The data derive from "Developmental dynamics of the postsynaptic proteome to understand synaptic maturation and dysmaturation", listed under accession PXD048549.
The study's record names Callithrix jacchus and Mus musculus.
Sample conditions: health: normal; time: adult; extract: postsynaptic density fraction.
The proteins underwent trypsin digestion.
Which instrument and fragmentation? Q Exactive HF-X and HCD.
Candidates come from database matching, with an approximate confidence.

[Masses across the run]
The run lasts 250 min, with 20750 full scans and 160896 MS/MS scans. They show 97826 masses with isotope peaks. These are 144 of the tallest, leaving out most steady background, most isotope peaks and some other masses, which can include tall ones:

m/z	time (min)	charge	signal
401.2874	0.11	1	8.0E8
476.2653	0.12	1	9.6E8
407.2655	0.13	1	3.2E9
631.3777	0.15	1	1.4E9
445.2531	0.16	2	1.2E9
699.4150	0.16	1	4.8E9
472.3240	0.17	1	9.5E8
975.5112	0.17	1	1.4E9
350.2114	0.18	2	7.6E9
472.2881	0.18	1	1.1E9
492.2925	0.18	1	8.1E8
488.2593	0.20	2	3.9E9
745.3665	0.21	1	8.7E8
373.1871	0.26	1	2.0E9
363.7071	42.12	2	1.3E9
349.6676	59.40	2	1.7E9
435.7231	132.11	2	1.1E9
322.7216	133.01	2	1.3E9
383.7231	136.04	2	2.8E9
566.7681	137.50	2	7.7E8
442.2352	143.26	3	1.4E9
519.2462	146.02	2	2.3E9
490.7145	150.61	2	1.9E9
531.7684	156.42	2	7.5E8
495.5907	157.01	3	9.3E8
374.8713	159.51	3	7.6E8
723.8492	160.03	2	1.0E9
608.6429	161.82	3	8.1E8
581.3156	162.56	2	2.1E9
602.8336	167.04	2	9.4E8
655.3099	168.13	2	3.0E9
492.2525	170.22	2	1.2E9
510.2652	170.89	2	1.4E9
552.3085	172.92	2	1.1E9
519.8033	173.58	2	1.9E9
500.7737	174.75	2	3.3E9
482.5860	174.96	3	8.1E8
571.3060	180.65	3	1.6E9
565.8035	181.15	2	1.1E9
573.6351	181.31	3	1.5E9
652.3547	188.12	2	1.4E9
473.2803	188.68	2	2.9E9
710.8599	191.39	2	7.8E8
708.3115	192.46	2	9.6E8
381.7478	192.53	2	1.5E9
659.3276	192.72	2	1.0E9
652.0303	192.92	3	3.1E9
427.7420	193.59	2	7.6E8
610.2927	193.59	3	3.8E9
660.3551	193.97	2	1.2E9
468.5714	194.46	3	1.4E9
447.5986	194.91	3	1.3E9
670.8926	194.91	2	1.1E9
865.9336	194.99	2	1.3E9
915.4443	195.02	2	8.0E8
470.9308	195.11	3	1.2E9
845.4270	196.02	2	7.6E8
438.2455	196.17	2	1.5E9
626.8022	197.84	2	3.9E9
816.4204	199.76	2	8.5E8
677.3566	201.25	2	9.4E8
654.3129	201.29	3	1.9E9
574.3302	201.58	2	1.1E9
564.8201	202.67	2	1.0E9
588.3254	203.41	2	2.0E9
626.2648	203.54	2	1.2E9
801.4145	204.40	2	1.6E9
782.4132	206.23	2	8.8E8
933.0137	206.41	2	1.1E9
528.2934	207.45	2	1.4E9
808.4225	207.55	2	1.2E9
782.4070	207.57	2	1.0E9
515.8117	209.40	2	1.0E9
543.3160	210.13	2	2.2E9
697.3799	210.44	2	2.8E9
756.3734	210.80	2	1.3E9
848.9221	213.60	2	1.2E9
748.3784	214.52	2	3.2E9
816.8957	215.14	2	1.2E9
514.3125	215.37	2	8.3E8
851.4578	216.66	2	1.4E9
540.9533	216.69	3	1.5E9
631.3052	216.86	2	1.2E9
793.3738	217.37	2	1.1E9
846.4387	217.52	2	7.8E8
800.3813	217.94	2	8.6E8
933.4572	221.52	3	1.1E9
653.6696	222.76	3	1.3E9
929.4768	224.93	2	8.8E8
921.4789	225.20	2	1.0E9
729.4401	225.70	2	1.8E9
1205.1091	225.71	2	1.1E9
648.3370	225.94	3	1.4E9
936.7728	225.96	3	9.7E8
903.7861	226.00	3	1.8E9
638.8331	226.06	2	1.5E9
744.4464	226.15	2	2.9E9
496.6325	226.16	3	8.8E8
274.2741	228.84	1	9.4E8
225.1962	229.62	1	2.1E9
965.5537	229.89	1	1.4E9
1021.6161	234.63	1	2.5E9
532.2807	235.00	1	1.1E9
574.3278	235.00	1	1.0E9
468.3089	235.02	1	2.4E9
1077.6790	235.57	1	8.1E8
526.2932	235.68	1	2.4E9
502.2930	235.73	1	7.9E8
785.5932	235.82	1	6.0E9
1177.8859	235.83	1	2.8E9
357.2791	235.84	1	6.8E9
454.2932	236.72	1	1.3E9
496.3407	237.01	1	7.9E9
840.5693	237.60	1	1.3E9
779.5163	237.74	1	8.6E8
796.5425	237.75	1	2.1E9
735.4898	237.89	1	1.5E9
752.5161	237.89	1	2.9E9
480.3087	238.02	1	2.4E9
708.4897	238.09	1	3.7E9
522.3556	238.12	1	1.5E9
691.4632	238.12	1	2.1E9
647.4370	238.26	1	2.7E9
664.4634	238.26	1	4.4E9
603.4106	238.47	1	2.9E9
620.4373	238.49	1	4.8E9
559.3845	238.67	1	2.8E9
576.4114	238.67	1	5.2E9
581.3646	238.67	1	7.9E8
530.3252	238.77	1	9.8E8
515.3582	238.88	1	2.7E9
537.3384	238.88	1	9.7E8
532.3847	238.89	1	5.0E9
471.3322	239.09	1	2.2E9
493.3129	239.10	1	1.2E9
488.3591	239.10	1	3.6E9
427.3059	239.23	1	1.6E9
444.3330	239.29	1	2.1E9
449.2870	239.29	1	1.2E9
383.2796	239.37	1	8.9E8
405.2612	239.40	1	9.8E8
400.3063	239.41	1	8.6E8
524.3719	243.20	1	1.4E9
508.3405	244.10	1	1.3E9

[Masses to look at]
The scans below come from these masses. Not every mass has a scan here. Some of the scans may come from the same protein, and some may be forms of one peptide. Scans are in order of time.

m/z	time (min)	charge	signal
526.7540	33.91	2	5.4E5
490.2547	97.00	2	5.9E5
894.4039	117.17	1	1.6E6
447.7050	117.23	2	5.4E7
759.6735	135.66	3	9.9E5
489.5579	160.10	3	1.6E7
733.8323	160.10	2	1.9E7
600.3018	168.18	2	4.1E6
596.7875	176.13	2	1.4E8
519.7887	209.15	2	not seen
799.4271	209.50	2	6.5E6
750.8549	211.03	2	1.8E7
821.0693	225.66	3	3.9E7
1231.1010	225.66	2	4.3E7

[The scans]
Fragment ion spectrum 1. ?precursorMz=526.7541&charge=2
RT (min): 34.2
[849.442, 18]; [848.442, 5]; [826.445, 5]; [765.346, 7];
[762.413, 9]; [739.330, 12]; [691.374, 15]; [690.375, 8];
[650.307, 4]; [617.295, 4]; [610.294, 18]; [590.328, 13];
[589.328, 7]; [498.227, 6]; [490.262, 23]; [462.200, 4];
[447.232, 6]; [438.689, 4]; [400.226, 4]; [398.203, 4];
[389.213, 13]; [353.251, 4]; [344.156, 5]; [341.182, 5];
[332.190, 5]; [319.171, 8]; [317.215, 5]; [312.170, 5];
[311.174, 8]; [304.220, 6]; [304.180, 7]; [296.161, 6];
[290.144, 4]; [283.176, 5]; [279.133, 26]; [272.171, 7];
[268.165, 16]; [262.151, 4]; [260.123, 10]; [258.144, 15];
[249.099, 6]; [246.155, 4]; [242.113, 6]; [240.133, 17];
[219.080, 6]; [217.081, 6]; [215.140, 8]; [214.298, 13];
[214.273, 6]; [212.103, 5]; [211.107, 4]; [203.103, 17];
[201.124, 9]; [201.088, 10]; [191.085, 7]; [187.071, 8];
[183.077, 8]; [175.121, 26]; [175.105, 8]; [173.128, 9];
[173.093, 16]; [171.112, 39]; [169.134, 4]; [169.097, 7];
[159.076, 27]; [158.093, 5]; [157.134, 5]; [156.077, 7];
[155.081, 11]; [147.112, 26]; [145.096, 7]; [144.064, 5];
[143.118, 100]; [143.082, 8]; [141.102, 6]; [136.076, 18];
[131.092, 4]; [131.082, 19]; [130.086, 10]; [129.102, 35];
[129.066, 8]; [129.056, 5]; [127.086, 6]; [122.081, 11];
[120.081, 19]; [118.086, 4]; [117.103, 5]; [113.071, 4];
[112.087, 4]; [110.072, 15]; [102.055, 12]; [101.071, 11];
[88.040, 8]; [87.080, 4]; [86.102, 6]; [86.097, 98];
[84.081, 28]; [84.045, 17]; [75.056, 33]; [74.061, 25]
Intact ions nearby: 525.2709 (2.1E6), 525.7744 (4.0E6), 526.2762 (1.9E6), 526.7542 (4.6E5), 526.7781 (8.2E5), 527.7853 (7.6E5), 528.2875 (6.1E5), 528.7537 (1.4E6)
Leading candidate: EAIEYQGSR (99%)
Protein: Proline rich transmembrane protein 2 (PRRT2, F7BIC3)
Explained peaks:
  84.045 imm E-H2O
  86.097 imm L/I
  101.071 imm Q
  102.055 a1
  112.087 imm R-NH3
  136.076 imm Y
  158.093 y1-NH3
  173.093 a2
  175.121 y1
  183.077 b2-H2O
  201.088 b2
  262.151 y2
  296.161 b3-H2O
  319.171 y3
  447.232 y4
  610.294 y5
  739.330 y6

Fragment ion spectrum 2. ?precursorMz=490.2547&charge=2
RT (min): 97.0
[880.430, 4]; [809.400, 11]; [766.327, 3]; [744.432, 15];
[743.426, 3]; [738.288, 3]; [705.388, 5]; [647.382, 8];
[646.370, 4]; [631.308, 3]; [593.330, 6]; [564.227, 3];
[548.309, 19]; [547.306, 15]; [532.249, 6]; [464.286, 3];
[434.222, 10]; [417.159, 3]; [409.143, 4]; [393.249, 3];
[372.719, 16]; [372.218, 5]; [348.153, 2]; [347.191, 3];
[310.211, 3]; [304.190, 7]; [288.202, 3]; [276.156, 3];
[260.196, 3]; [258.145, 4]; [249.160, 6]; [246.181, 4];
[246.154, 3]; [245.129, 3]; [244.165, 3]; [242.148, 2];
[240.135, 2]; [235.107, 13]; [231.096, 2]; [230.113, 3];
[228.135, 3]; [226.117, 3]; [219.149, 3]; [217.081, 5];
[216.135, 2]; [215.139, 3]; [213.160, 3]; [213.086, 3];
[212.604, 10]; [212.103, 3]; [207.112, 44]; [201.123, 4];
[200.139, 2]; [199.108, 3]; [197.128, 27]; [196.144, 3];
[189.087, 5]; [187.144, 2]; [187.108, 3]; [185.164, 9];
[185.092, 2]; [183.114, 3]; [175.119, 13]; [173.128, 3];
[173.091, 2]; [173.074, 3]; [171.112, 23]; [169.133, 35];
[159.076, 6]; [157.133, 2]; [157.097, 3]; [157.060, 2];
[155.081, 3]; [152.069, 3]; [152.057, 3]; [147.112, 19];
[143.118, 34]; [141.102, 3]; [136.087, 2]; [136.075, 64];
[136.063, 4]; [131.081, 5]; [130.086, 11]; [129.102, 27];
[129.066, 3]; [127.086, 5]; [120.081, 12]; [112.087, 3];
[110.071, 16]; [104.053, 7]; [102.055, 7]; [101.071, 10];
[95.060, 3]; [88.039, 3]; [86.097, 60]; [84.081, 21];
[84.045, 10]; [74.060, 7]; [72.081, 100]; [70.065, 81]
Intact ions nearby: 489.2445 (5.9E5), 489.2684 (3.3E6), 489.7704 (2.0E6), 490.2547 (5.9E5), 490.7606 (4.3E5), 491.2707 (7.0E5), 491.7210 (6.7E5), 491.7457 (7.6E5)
Leading candidate: VASEEAFVK (90%)
Protein: Clathrin light chain (CLTB, F7ID71)
Explained peaks:
  72.081 imm V
  84.045 imm E-H2O
  84.081 imm K-NH3
  102.055 imm E
  120.081 imm F
  129.102 y1-H2O
  130.086 y1-NH3
  143.118 a2
  147.112 y1
  171.112 b2
  240.135 b3-H2O
  246.181 y2
  258.145 b3
  348.153 int(EAF)
  393.249 y3
  417.159 int(ASEE)
  464.286 y4
  593.330 y5
  809.400 y7
  880.430 y8

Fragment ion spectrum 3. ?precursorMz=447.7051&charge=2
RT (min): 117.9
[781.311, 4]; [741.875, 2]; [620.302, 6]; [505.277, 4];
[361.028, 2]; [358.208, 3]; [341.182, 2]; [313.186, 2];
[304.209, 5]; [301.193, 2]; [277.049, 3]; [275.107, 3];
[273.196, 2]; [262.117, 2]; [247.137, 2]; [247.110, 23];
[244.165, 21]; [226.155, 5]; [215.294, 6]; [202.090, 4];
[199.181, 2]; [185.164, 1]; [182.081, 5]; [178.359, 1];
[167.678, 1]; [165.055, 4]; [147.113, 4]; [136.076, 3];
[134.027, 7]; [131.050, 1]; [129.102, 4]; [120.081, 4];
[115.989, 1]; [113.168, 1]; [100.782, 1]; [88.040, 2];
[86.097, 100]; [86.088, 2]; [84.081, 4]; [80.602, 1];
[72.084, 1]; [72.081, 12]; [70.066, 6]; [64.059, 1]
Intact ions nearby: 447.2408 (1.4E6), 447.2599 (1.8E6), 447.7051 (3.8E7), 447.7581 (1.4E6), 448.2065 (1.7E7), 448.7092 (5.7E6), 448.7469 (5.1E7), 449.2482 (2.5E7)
Leading candidate: LC[Carboxymethyl]DFNPK (99%)
Protein: Clathrin light chain (CLTB, F7ID71) (or a close relative)
Explained peaks:
  70.066 imm P
  84.081 imm K-NH3
  86.097 imm L/I
  88.040 imm D
  120.081 imm F
  129.102 y1-H2O
  147.113 y1
  226.155 y2-H2O
  244.165 y2
  247.110 a2
  262.117 int(FN)
  275.107 b2
  277.049 int(C[Carboxymethyl]D)
  341.182 y3-NH3
  358.208 y3
  505.277 y4
  620.302 y5
  781.311 y6

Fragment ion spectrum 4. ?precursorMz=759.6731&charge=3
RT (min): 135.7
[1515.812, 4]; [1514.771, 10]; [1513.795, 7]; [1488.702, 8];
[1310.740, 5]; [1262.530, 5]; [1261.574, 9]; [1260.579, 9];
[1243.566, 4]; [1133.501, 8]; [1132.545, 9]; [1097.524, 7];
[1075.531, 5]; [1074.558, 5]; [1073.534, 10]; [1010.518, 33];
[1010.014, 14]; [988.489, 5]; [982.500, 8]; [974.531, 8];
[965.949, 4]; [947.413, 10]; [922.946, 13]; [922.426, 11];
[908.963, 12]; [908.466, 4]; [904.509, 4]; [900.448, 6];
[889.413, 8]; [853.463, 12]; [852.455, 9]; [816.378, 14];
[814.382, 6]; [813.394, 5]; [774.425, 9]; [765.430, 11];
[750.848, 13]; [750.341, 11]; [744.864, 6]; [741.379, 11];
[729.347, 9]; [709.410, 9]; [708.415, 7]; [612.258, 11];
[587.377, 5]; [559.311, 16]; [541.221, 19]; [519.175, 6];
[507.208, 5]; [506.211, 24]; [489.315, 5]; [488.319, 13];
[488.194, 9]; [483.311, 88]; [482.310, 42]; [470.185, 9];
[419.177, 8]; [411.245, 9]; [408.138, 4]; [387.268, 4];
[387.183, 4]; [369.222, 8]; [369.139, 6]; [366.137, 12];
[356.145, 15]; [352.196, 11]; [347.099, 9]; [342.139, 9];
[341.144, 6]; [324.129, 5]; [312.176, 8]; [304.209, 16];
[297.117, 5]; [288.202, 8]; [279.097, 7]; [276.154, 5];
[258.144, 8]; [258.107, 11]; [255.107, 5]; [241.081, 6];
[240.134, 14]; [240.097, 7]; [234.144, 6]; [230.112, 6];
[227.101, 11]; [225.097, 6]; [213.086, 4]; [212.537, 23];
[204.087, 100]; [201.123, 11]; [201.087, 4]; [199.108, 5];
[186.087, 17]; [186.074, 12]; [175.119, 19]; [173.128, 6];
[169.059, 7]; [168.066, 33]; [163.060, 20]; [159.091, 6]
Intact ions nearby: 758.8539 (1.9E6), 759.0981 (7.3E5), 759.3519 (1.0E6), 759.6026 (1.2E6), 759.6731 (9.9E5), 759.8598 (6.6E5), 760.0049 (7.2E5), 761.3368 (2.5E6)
Leading candidate: ANC[Carboxymethyl]SPEEPC[Carboxymethyl]QQTVSKPEVSK (90%)
Protein: Proline rich transmembrane protein 2 (PRRT2, F7BIC3)
Explained peaks:
  169.059 b2-NH3
  186.087 b2
  234.144 y2
  347.099 b3
  559.311 y5
  744.864 y13²⁺
  774.425 y7
  922.426 y16²⁺
  965.949 y17²⁺
  974.531 y9
  1488.702 y13

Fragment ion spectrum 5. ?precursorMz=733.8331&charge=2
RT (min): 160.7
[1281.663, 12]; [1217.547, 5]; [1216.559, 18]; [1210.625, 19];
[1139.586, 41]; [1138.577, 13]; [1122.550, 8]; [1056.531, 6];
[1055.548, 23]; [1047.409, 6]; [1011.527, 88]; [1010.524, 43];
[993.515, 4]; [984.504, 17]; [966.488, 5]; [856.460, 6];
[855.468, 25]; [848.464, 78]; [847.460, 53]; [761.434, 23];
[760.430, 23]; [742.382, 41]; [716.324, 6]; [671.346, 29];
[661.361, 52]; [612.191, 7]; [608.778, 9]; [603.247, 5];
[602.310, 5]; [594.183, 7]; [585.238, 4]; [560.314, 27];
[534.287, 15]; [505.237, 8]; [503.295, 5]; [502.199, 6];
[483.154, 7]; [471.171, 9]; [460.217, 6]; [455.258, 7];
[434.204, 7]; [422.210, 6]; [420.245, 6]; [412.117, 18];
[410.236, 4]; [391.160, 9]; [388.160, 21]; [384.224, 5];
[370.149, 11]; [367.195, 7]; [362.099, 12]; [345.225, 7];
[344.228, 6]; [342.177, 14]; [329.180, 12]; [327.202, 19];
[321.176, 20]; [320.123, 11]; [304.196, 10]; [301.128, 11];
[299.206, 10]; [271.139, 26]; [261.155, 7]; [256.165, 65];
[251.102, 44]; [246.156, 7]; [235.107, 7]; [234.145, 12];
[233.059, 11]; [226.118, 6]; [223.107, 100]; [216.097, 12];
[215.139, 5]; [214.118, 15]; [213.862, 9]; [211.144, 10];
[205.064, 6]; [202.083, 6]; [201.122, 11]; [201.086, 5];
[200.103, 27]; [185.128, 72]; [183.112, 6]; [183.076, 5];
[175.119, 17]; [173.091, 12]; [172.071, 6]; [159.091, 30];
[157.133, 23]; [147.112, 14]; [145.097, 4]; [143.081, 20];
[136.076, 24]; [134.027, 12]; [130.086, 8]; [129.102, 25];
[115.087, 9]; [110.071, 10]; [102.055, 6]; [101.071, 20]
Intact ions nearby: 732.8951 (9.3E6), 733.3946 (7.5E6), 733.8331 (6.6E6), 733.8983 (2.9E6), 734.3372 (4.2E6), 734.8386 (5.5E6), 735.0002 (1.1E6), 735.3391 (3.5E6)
Leading candidate: SYC[Carboxymethyl]AEIAHNVSSK (99%)
Protein: Large ribosomal subunit protein eL32 (Rpl32, P62911, Mus musculus)
Explained peaks:
  102.055 imm E
  110.071 imm H
  129.102 y1-H2O
  130.086 y1-NH3
  136.076 imm Y
  147.112 y1
  223.107 a2
  234.145 y2
  251.102 b2
  321.176 y3
  362.099 int(C[Carboxymethyl]AE)
  412.117 b3
  420.245 y4
  483.154 b4
  534.287 y5
  594.183 b5-H2O
  608.778 y11²⁺
  612.191 b5
  671.346 y6
  742.382 y7
  855.468 y8
  984.504 y9
  1047.409 b9
  1055.548 y10
  1216.559 y11
Likely co-fragmented peptide: IAAAQYSVTGSAVAR [z=2] - y1 175.119, b2 185.128, y2 246.156, b3 256.165, b4 327.202, y3 345.225, b5 455.258, y5 503.295, y6 560.314, y7 661.361, y8 760.430, y9 847.460, y10 1010.524, y11 1138.577

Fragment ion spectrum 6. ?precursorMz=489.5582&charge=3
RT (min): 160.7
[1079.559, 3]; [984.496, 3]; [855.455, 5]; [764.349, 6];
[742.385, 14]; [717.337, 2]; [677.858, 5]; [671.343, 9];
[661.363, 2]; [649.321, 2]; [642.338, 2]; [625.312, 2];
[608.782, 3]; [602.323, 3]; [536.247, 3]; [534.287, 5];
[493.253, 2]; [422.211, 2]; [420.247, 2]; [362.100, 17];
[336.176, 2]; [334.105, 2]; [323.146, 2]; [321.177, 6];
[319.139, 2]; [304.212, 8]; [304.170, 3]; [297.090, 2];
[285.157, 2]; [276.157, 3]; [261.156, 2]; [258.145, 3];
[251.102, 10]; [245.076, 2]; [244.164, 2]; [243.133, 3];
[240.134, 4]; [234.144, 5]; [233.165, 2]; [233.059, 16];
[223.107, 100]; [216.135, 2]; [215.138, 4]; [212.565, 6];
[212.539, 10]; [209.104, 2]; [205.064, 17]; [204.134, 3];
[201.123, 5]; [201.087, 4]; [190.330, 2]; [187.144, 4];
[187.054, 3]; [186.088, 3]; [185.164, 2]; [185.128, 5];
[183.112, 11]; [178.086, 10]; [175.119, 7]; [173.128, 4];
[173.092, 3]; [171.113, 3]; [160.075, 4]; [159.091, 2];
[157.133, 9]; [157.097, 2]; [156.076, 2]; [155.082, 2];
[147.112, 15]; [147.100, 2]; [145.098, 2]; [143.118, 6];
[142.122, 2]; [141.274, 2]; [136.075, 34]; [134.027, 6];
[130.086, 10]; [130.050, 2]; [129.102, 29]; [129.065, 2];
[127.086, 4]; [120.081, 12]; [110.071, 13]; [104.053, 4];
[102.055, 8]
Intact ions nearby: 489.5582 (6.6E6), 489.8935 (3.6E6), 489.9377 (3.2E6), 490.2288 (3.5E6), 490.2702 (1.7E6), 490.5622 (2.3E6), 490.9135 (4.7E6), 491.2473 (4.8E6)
Same neutral mass as scan 5, at another charge and at about the same time. Recurring here: scan 5's y3, y4, y5, y6, y7, y8, y9 and y11²⁺.
Leading candidate: SYC[Carboxymethyl]AEIAHNVSSK (99%)
Protein: Large ribosomal subunit protein eL32 (Rpl32, P62911, Mus musculus)
Explained peaks:
  102.055 imm E
  110.071 imm H
  129.102 y1-H2O
  130.086 y1-NH3
  136.075 imm Y
  147.112 y1
  157.133 int(IA-CO)
  173.092 int(AE-CO)
  185.128 int(IA)
  201.087 int(AE)
  205.064 int(C[Carboxymethyl]A-CO)
  209.104 int(AH)
  215.138 int(EI-CO)
  216.135 y2-H2O
  223.107 a2
  233.059 int(C[Carboxymethyl]A)
  234.144 y2
  243.133 int(EI)
  251.102 b2
  321.177 y3
  323.146 int(AHN)
  336.176 y6²⁺
  362.100 int(C[Carboxymethyl]AE)
  420.247 y4
  422.211 int(AHNV)
  534.287 y5
  608.782 y11²⁺
  671.343 y6
  742.385 y7
  855.455 y8
  984.496 y9

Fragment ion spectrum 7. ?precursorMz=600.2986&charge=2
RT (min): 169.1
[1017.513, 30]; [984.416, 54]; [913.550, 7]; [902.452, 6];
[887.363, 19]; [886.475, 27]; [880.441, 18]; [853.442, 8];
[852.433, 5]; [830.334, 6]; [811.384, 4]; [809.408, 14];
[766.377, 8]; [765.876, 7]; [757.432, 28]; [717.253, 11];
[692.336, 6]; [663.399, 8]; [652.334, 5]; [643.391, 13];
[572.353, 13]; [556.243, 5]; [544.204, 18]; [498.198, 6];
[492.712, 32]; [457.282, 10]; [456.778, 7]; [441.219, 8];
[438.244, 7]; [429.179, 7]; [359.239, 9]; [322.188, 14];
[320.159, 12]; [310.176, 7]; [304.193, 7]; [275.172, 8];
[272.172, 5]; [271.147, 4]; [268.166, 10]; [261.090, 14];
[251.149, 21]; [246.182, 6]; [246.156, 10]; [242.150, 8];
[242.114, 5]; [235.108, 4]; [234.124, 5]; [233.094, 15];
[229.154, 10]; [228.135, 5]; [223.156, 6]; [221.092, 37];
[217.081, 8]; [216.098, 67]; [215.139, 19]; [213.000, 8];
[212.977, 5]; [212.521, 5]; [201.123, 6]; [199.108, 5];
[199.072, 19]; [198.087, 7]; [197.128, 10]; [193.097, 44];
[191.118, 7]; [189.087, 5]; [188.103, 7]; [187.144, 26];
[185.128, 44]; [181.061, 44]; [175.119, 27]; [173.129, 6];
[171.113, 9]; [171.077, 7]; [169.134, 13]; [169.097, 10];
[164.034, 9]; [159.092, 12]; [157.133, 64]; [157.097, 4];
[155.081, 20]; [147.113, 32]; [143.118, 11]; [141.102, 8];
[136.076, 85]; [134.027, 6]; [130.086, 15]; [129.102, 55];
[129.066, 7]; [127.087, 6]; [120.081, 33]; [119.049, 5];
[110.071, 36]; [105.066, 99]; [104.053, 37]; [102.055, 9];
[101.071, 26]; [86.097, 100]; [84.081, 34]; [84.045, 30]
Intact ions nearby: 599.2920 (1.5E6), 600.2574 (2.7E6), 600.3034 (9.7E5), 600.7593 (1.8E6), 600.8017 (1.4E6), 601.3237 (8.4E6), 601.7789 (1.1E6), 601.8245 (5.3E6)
Relative to scan 2, this peptide measures about 220.09 Da heavier. Shared peaks include scan 2's y1, y2, y7 and y8.
Leading candidate: GYVASEEAFVK (65%); or anything else (35%)
Protein: Clathrin light chain (CLTB, F7ID71), if the peptide is right
Explained peaks:
  84.045 imm E-H2O
  84.081 imm K-NH3
  102.055 imm E
  120.081 imm F
  129.102 y1-H2O
  130.086 y1-NH3
  136.076 imm Y
  147.113 y1
  193.097 a2
  221.092 b2
  229.154 y2-NH3
  246.182 y2
  320.159 b3
  809.408 y7
  880.441 y8

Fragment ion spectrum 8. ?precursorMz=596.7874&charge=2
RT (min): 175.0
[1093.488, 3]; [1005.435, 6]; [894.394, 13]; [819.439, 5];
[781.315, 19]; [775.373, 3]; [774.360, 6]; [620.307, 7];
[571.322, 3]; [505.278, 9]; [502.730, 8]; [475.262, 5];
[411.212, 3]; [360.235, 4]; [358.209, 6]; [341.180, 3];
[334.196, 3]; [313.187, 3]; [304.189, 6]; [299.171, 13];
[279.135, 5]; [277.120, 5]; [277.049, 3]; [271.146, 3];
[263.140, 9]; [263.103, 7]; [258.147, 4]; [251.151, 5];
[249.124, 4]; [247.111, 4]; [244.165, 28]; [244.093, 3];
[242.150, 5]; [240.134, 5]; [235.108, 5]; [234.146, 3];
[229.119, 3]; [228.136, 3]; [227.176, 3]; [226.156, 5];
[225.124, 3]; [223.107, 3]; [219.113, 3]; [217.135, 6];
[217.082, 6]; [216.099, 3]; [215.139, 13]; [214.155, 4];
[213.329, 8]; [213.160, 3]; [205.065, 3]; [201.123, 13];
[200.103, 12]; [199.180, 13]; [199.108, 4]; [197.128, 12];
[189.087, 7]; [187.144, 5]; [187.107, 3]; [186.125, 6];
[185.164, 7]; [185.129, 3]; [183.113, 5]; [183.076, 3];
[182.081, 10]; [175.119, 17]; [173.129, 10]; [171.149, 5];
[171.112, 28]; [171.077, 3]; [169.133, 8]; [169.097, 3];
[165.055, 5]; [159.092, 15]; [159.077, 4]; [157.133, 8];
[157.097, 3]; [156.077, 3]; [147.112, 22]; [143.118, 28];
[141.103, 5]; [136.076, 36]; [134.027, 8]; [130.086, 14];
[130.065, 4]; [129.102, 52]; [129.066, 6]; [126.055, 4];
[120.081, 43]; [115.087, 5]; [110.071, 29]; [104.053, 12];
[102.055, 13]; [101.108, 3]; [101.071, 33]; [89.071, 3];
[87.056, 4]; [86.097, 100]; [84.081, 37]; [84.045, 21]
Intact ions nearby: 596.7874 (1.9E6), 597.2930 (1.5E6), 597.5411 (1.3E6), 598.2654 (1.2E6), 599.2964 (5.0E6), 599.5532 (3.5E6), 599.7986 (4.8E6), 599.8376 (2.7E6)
Relative to scan 3, the neutral mass is about 298.16 Da heavier. Shared peaks include scan 3's y1, y2, y3, y4, y5 and y6.
Leading candidate: VAQLC[Carboxymethyl]DFNPK (99%)
Protein: Clathrin light chain (CLTB, F7ID71)
Explained peaks:
  84.045 imm Q-NH3
  84.081 imm K-NH3
  86.097 imm L/I
  87.056 imm N
  101.071 imm Q
  101.108 imm K
  120.081 imm F
  129.102 y1-H2O
  130.086 y1-NH3
  143.118 a2
  147.112 y1
  171.112 b2
  226.156 y2-H2O
  244.165 y2
  299.171 b3
  313.187 int(AQL)
  341.180 y3-NH3
  358.209 y3
  502.730 y8-H2O²⁺
  505.278 y4
  620.307 y5
  781.315 y6
  894.394 y7
  1005.435 y8-NH3
  1093.488 y9

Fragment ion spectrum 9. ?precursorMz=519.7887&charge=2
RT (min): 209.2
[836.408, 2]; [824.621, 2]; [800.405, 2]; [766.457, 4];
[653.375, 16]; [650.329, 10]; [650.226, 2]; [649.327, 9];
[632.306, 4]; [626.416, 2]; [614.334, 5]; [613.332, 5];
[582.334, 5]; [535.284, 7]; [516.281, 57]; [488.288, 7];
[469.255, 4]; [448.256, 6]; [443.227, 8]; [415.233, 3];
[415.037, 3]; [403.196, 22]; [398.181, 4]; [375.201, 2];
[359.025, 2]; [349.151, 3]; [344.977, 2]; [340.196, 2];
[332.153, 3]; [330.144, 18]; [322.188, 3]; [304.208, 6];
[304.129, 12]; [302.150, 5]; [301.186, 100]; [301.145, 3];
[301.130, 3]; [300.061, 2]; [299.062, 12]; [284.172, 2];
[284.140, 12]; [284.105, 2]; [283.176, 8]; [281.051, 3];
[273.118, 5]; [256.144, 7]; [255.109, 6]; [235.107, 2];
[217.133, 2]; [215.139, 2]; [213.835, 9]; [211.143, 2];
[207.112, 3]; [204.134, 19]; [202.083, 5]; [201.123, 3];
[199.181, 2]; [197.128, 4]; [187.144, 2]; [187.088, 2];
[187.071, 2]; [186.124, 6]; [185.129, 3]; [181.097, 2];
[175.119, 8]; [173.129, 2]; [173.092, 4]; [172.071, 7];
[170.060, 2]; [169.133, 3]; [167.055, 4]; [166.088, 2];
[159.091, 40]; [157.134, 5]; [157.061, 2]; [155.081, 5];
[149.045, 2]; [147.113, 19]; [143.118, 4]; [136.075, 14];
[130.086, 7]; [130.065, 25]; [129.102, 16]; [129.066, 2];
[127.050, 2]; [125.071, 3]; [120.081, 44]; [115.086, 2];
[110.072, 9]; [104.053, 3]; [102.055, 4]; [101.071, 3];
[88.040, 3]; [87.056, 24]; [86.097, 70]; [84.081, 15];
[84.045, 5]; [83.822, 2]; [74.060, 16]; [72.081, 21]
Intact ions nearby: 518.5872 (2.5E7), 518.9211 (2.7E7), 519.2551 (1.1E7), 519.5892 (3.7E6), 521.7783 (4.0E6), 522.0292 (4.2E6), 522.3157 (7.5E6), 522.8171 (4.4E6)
Leading candidate: GNTIALFFR (99%)
Protein: TCF25 ribosome quality control complex subunit (TCF25, A0A8I3WIY4)
Explained peaks:
  74.060 imm T
  86.097 imm L/I
  87.056 imm N
  120.081 imm F
  172.071 b2
  175.119 y1
  255.109 b3-H2O
  273.118 b3
  322.188 y2
  469.255 y3
  582.334 y4
  653.375 y5
  766.457 y6

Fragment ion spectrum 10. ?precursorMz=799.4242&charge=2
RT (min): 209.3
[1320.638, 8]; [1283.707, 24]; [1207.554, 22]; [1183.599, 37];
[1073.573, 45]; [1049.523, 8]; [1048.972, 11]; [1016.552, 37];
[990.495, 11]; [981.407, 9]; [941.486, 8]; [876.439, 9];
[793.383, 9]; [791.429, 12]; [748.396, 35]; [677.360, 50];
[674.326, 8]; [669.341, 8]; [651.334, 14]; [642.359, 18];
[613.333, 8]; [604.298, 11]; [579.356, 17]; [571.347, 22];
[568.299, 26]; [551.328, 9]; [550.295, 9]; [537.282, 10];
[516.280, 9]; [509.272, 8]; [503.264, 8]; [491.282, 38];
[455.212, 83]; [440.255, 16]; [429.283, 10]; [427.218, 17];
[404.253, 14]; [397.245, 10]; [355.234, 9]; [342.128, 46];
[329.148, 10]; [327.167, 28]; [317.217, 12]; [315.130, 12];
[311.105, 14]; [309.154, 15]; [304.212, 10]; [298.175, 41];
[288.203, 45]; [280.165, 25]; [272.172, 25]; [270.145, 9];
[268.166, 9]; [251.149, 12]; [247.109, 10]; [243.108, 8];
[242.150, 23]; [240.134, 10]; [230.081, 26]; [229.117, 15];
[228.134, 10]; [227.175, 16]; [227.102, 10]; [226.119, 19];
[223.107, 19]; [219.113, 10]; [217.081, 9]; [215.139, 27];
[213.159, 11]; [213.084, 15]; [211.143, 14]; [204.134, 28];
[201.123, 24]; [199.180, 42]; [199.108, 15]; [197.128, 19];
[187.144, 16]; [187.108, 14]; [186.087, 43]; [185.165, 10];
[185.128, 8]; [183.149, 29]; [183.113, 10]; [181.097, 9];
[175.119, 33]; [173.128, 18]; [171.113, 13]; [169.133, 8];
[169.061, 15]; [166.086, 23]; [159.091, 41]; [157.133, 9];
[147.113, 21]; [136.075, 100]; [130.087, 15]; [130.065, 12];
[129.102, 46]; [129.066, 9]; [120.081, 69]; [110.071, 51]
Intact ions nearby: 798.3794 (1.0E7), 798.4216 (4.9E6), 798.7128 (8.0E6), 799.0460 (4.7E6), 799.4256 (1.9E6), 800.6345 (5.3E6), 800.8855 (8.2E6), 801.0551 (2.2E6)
Leading candidate: GQEPLGPGALQFDLR (99%)
Protein: TCF25 ribosome quality control complex subunit (TCF25, A0A8I3WIY4)
Explained peaks:
  120.081 imm F
  169.061 b2-NH3
  175.119 y1
  186.087 b2
  288.203 y2
  315.130 b3
  550.295 y4
  642.359 y12²⁺
  1016.552 y9
  1073.573 y10
  1283.707 y12

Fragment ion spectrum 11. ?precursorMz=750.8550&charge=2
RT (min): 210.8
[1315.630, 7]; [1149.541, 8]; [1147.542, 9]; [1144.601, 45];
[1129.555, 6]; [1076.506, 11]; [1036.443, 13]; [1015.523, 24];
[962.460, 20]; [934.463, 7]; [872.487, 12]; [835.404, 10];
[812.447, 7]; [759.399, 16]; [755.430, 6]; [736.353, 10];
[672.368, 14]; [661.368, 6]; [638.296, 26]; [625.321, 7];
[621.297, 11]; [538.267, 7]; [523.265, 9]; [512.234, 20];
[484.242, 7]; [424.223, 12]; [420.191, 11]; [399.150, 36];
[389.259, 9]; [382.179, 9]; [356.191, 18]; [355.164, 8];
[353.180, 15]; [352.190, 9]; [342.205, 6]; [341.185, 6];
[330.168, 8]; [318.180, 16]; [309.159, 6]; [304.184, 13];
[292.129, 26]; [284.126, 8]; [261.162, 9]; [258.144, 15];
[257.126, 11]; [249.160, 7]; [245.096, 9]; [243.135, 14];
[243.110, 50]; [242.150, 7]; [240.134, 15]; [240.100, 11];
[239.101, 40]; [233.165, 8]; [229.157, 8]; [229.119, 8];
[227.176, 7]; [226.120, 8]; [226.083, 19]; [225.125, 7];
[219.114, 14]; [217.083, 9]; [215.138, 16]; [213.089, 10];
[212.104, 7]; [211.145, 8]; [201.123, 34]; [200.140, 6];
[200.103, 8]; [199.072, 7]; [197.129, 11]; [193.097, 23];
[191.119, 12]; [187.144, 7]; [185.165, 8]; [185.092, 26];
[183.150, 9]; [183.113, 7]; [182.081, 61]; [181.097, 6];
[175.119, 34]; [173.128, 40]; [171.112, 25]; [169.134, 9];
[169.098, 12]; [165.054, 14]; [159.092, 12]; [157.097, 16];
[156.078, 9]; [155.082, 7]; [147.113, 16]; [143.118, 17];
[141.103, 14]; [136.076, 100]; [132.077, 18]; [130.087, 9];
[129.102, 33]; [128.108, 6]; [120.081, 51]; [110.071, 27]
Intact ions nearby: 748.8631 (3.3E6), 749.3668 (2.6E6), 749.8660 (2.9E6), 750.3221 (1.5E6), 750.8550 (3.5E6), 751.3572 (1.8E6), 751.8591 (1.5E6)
Leading candidate: AFYQQPDADIIGY (85%); or anything else (15%)
Protein: Clathrin light chain (CLTB, F7ID71)
Explained peaks:
  120.081 imm F
  136.076 imm Y
  182.081 y1
  191.119 a2
  219.114 b2
  239.101 y2
  284.126 int(PDA)
  342.205 int(DII)
  352.190 y3
  382.179 b3
  399.150 int(PDAD)
  420.191 int(YQQ)
  512.234 int(PDADI)
  625.321 int(PDADII)
  638.296 b5
  1036.443 b9
  1149.541 b10

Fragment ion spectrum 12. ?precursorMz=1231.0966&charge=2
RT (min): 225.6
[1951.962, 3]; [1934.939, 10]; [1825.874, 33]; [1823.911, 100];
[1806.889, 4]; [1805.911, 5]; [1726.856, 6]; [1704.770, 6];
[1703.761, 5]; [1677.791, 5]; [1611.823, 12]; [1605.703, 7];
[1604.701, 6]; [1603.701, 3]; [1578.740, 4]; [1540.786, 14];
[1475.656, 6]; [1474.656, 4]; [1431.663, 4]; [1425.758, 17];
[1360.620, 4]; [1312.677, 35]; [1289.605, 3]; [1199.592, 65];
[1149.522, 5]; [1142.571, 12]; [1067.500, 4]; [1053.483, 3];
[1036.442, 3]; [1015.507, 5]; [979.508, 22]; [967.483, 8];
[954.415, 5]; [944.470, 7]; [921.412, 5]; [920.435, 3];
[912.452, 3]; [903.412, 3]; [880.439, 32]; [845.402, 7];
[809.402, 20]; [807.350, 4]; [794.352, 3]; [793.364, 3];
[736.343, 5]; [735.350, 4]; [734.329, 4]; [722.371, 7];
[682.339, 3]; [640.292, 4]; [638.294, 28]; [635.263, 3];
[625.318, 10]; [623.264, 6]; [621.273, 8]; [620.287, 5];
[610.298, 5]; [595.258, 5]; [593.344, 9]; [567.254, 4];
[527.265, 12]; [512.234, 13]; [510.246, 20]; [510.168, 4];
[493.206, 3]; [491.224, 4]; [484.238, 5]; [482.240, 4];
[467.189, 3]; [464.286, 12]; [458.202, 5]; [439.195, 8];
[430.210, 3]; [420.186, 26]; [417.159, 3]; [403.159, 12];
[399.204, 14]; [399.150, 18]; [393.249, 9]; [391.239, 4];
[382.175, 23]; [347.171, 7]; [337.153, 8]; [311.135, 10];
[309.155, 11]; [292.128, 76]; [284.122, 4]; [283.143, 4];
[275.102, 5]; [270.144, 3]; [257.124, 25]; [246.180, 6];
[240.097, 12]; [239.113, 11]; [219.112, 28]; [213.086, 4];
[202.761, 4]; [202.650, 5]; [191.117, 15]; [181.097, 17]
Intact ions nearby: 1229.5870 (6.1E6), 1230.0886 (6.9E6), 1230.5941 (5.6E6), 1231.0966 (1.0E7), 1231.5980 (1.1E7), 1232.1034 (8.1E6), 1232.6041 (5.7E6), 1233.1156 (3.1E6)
Relative to scan 11, this peptide measures about 960.48 Da heavier. Shared peaks include scan 11's b2, b3, b5, b9 and b10. Shifted by that mass: scan 11's y1 to 1142.571 (y10 here), y2 to 1199.592 (y11 here), y3 to 1312.677 (y12 here).
Leading candidate: AFYQQPDADIIGYVASEEAFVK (99%)
Protein: Clathrin light chain (CLTB, F7ID71)
Explained peaks:
  191.117 a2
  213.086 int(PD)
  219.112 b2
  246.180 y2
  257.124 int(QQ)
  284.122 int(PDA)
  292.128 int(YQ)
  382.175 b3
  393.249 y3
  399.150 int(PDAD)
  417.159 int(ASEE)
  420.186 int(YQQ)
  439.195 int(FYQ)
  464.286 y4
  493.206 b4-NH3
  512.234 int(PDADI)
  567.254 int(FYQQ)
  610.298 a5
  620.287 b5-H2O
  625.318 int(PDADII)
  638.294 b5
  722.371 y6
  735.350 b6
  809.402 y7
  880.439 y8
  912.452 y17²⁺
  921.412 b8
  967.483 y18-H2O²⁺
  979.508 y9
  1036.442 b9
  1142.571 y10
  1149.522 b10
  1199.592 y11
  1312.677 y12
  1425.758 y13
  1540.786 y14
  1611.823 y15
  1726.856 y16
  1806.889 y17-NH3
  1823.911 y17
  1934.939 y18-NH3
  1951.962 y18

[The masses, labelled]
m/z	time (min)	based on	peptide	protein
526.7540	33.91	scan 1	EAIEYQGSR	PRRT2
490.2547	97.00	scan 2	VASEEAFVK	CLTB
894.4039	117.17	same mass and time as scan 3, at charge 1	LC[Carboxymethyl]DFNPK	CLTB (or a close relative)
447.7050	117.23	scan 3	LC[Carboxymethyl]DFNPK	CLTB (or a close relative)
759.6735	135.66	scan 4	ANC[Carboxymethyl]SPEEPC[Carboxymethyl]QQTVSKPEVSK	PRRT2
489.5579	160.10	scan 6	SYC[Carboxymethyl]AEIAHNVSSK	Rpl32
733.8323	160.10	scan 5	SYC[Carboxymethyl]AEIAHNVSSK	Rpl32
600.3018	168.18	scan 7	GYVASEEAFVK (uncertain)	CLTB, if the peptide is right
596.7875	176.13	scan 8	VAQLC[Carboxymethyl]DFNPK	CLTB
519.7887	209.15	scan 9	GNTIALFFR	TCF25
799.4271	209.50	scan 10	GQEPLGPGALQFDLR	TCF25
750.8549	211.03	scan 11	AFYQQPDADIIGY	CLTB
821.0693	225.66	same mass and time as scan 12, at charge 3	AFYQQPDADIIGYVASEEAFVK	CLTB
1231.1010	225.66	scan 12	AFYQQPDADIIGYVASEEAFVK	CLTB

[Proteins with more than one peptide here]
- Scans 1 and 4: 2 peptides of Proline rich transmembrane protein 2 (PRRT2, F7BIC3). These scans cover residues 97-125 of its 384 residues.
- Scans 2, 3, 8, 11 and 12: 5 peptides of Clathrin light chain (CLTB, F7ID71). These scans cover residues 160-181 and 195-204 of its 229 residues. 1 of the peptides could also come from a close relative. Scan 7 may belong here too.
- Scans 9 and 10: 2 peptides of TCF25 ribosome quality control complex subunit (TCF25, A0A8I3WIY4). These scans cover residues 15-29 and 607-615 of its 731 residues.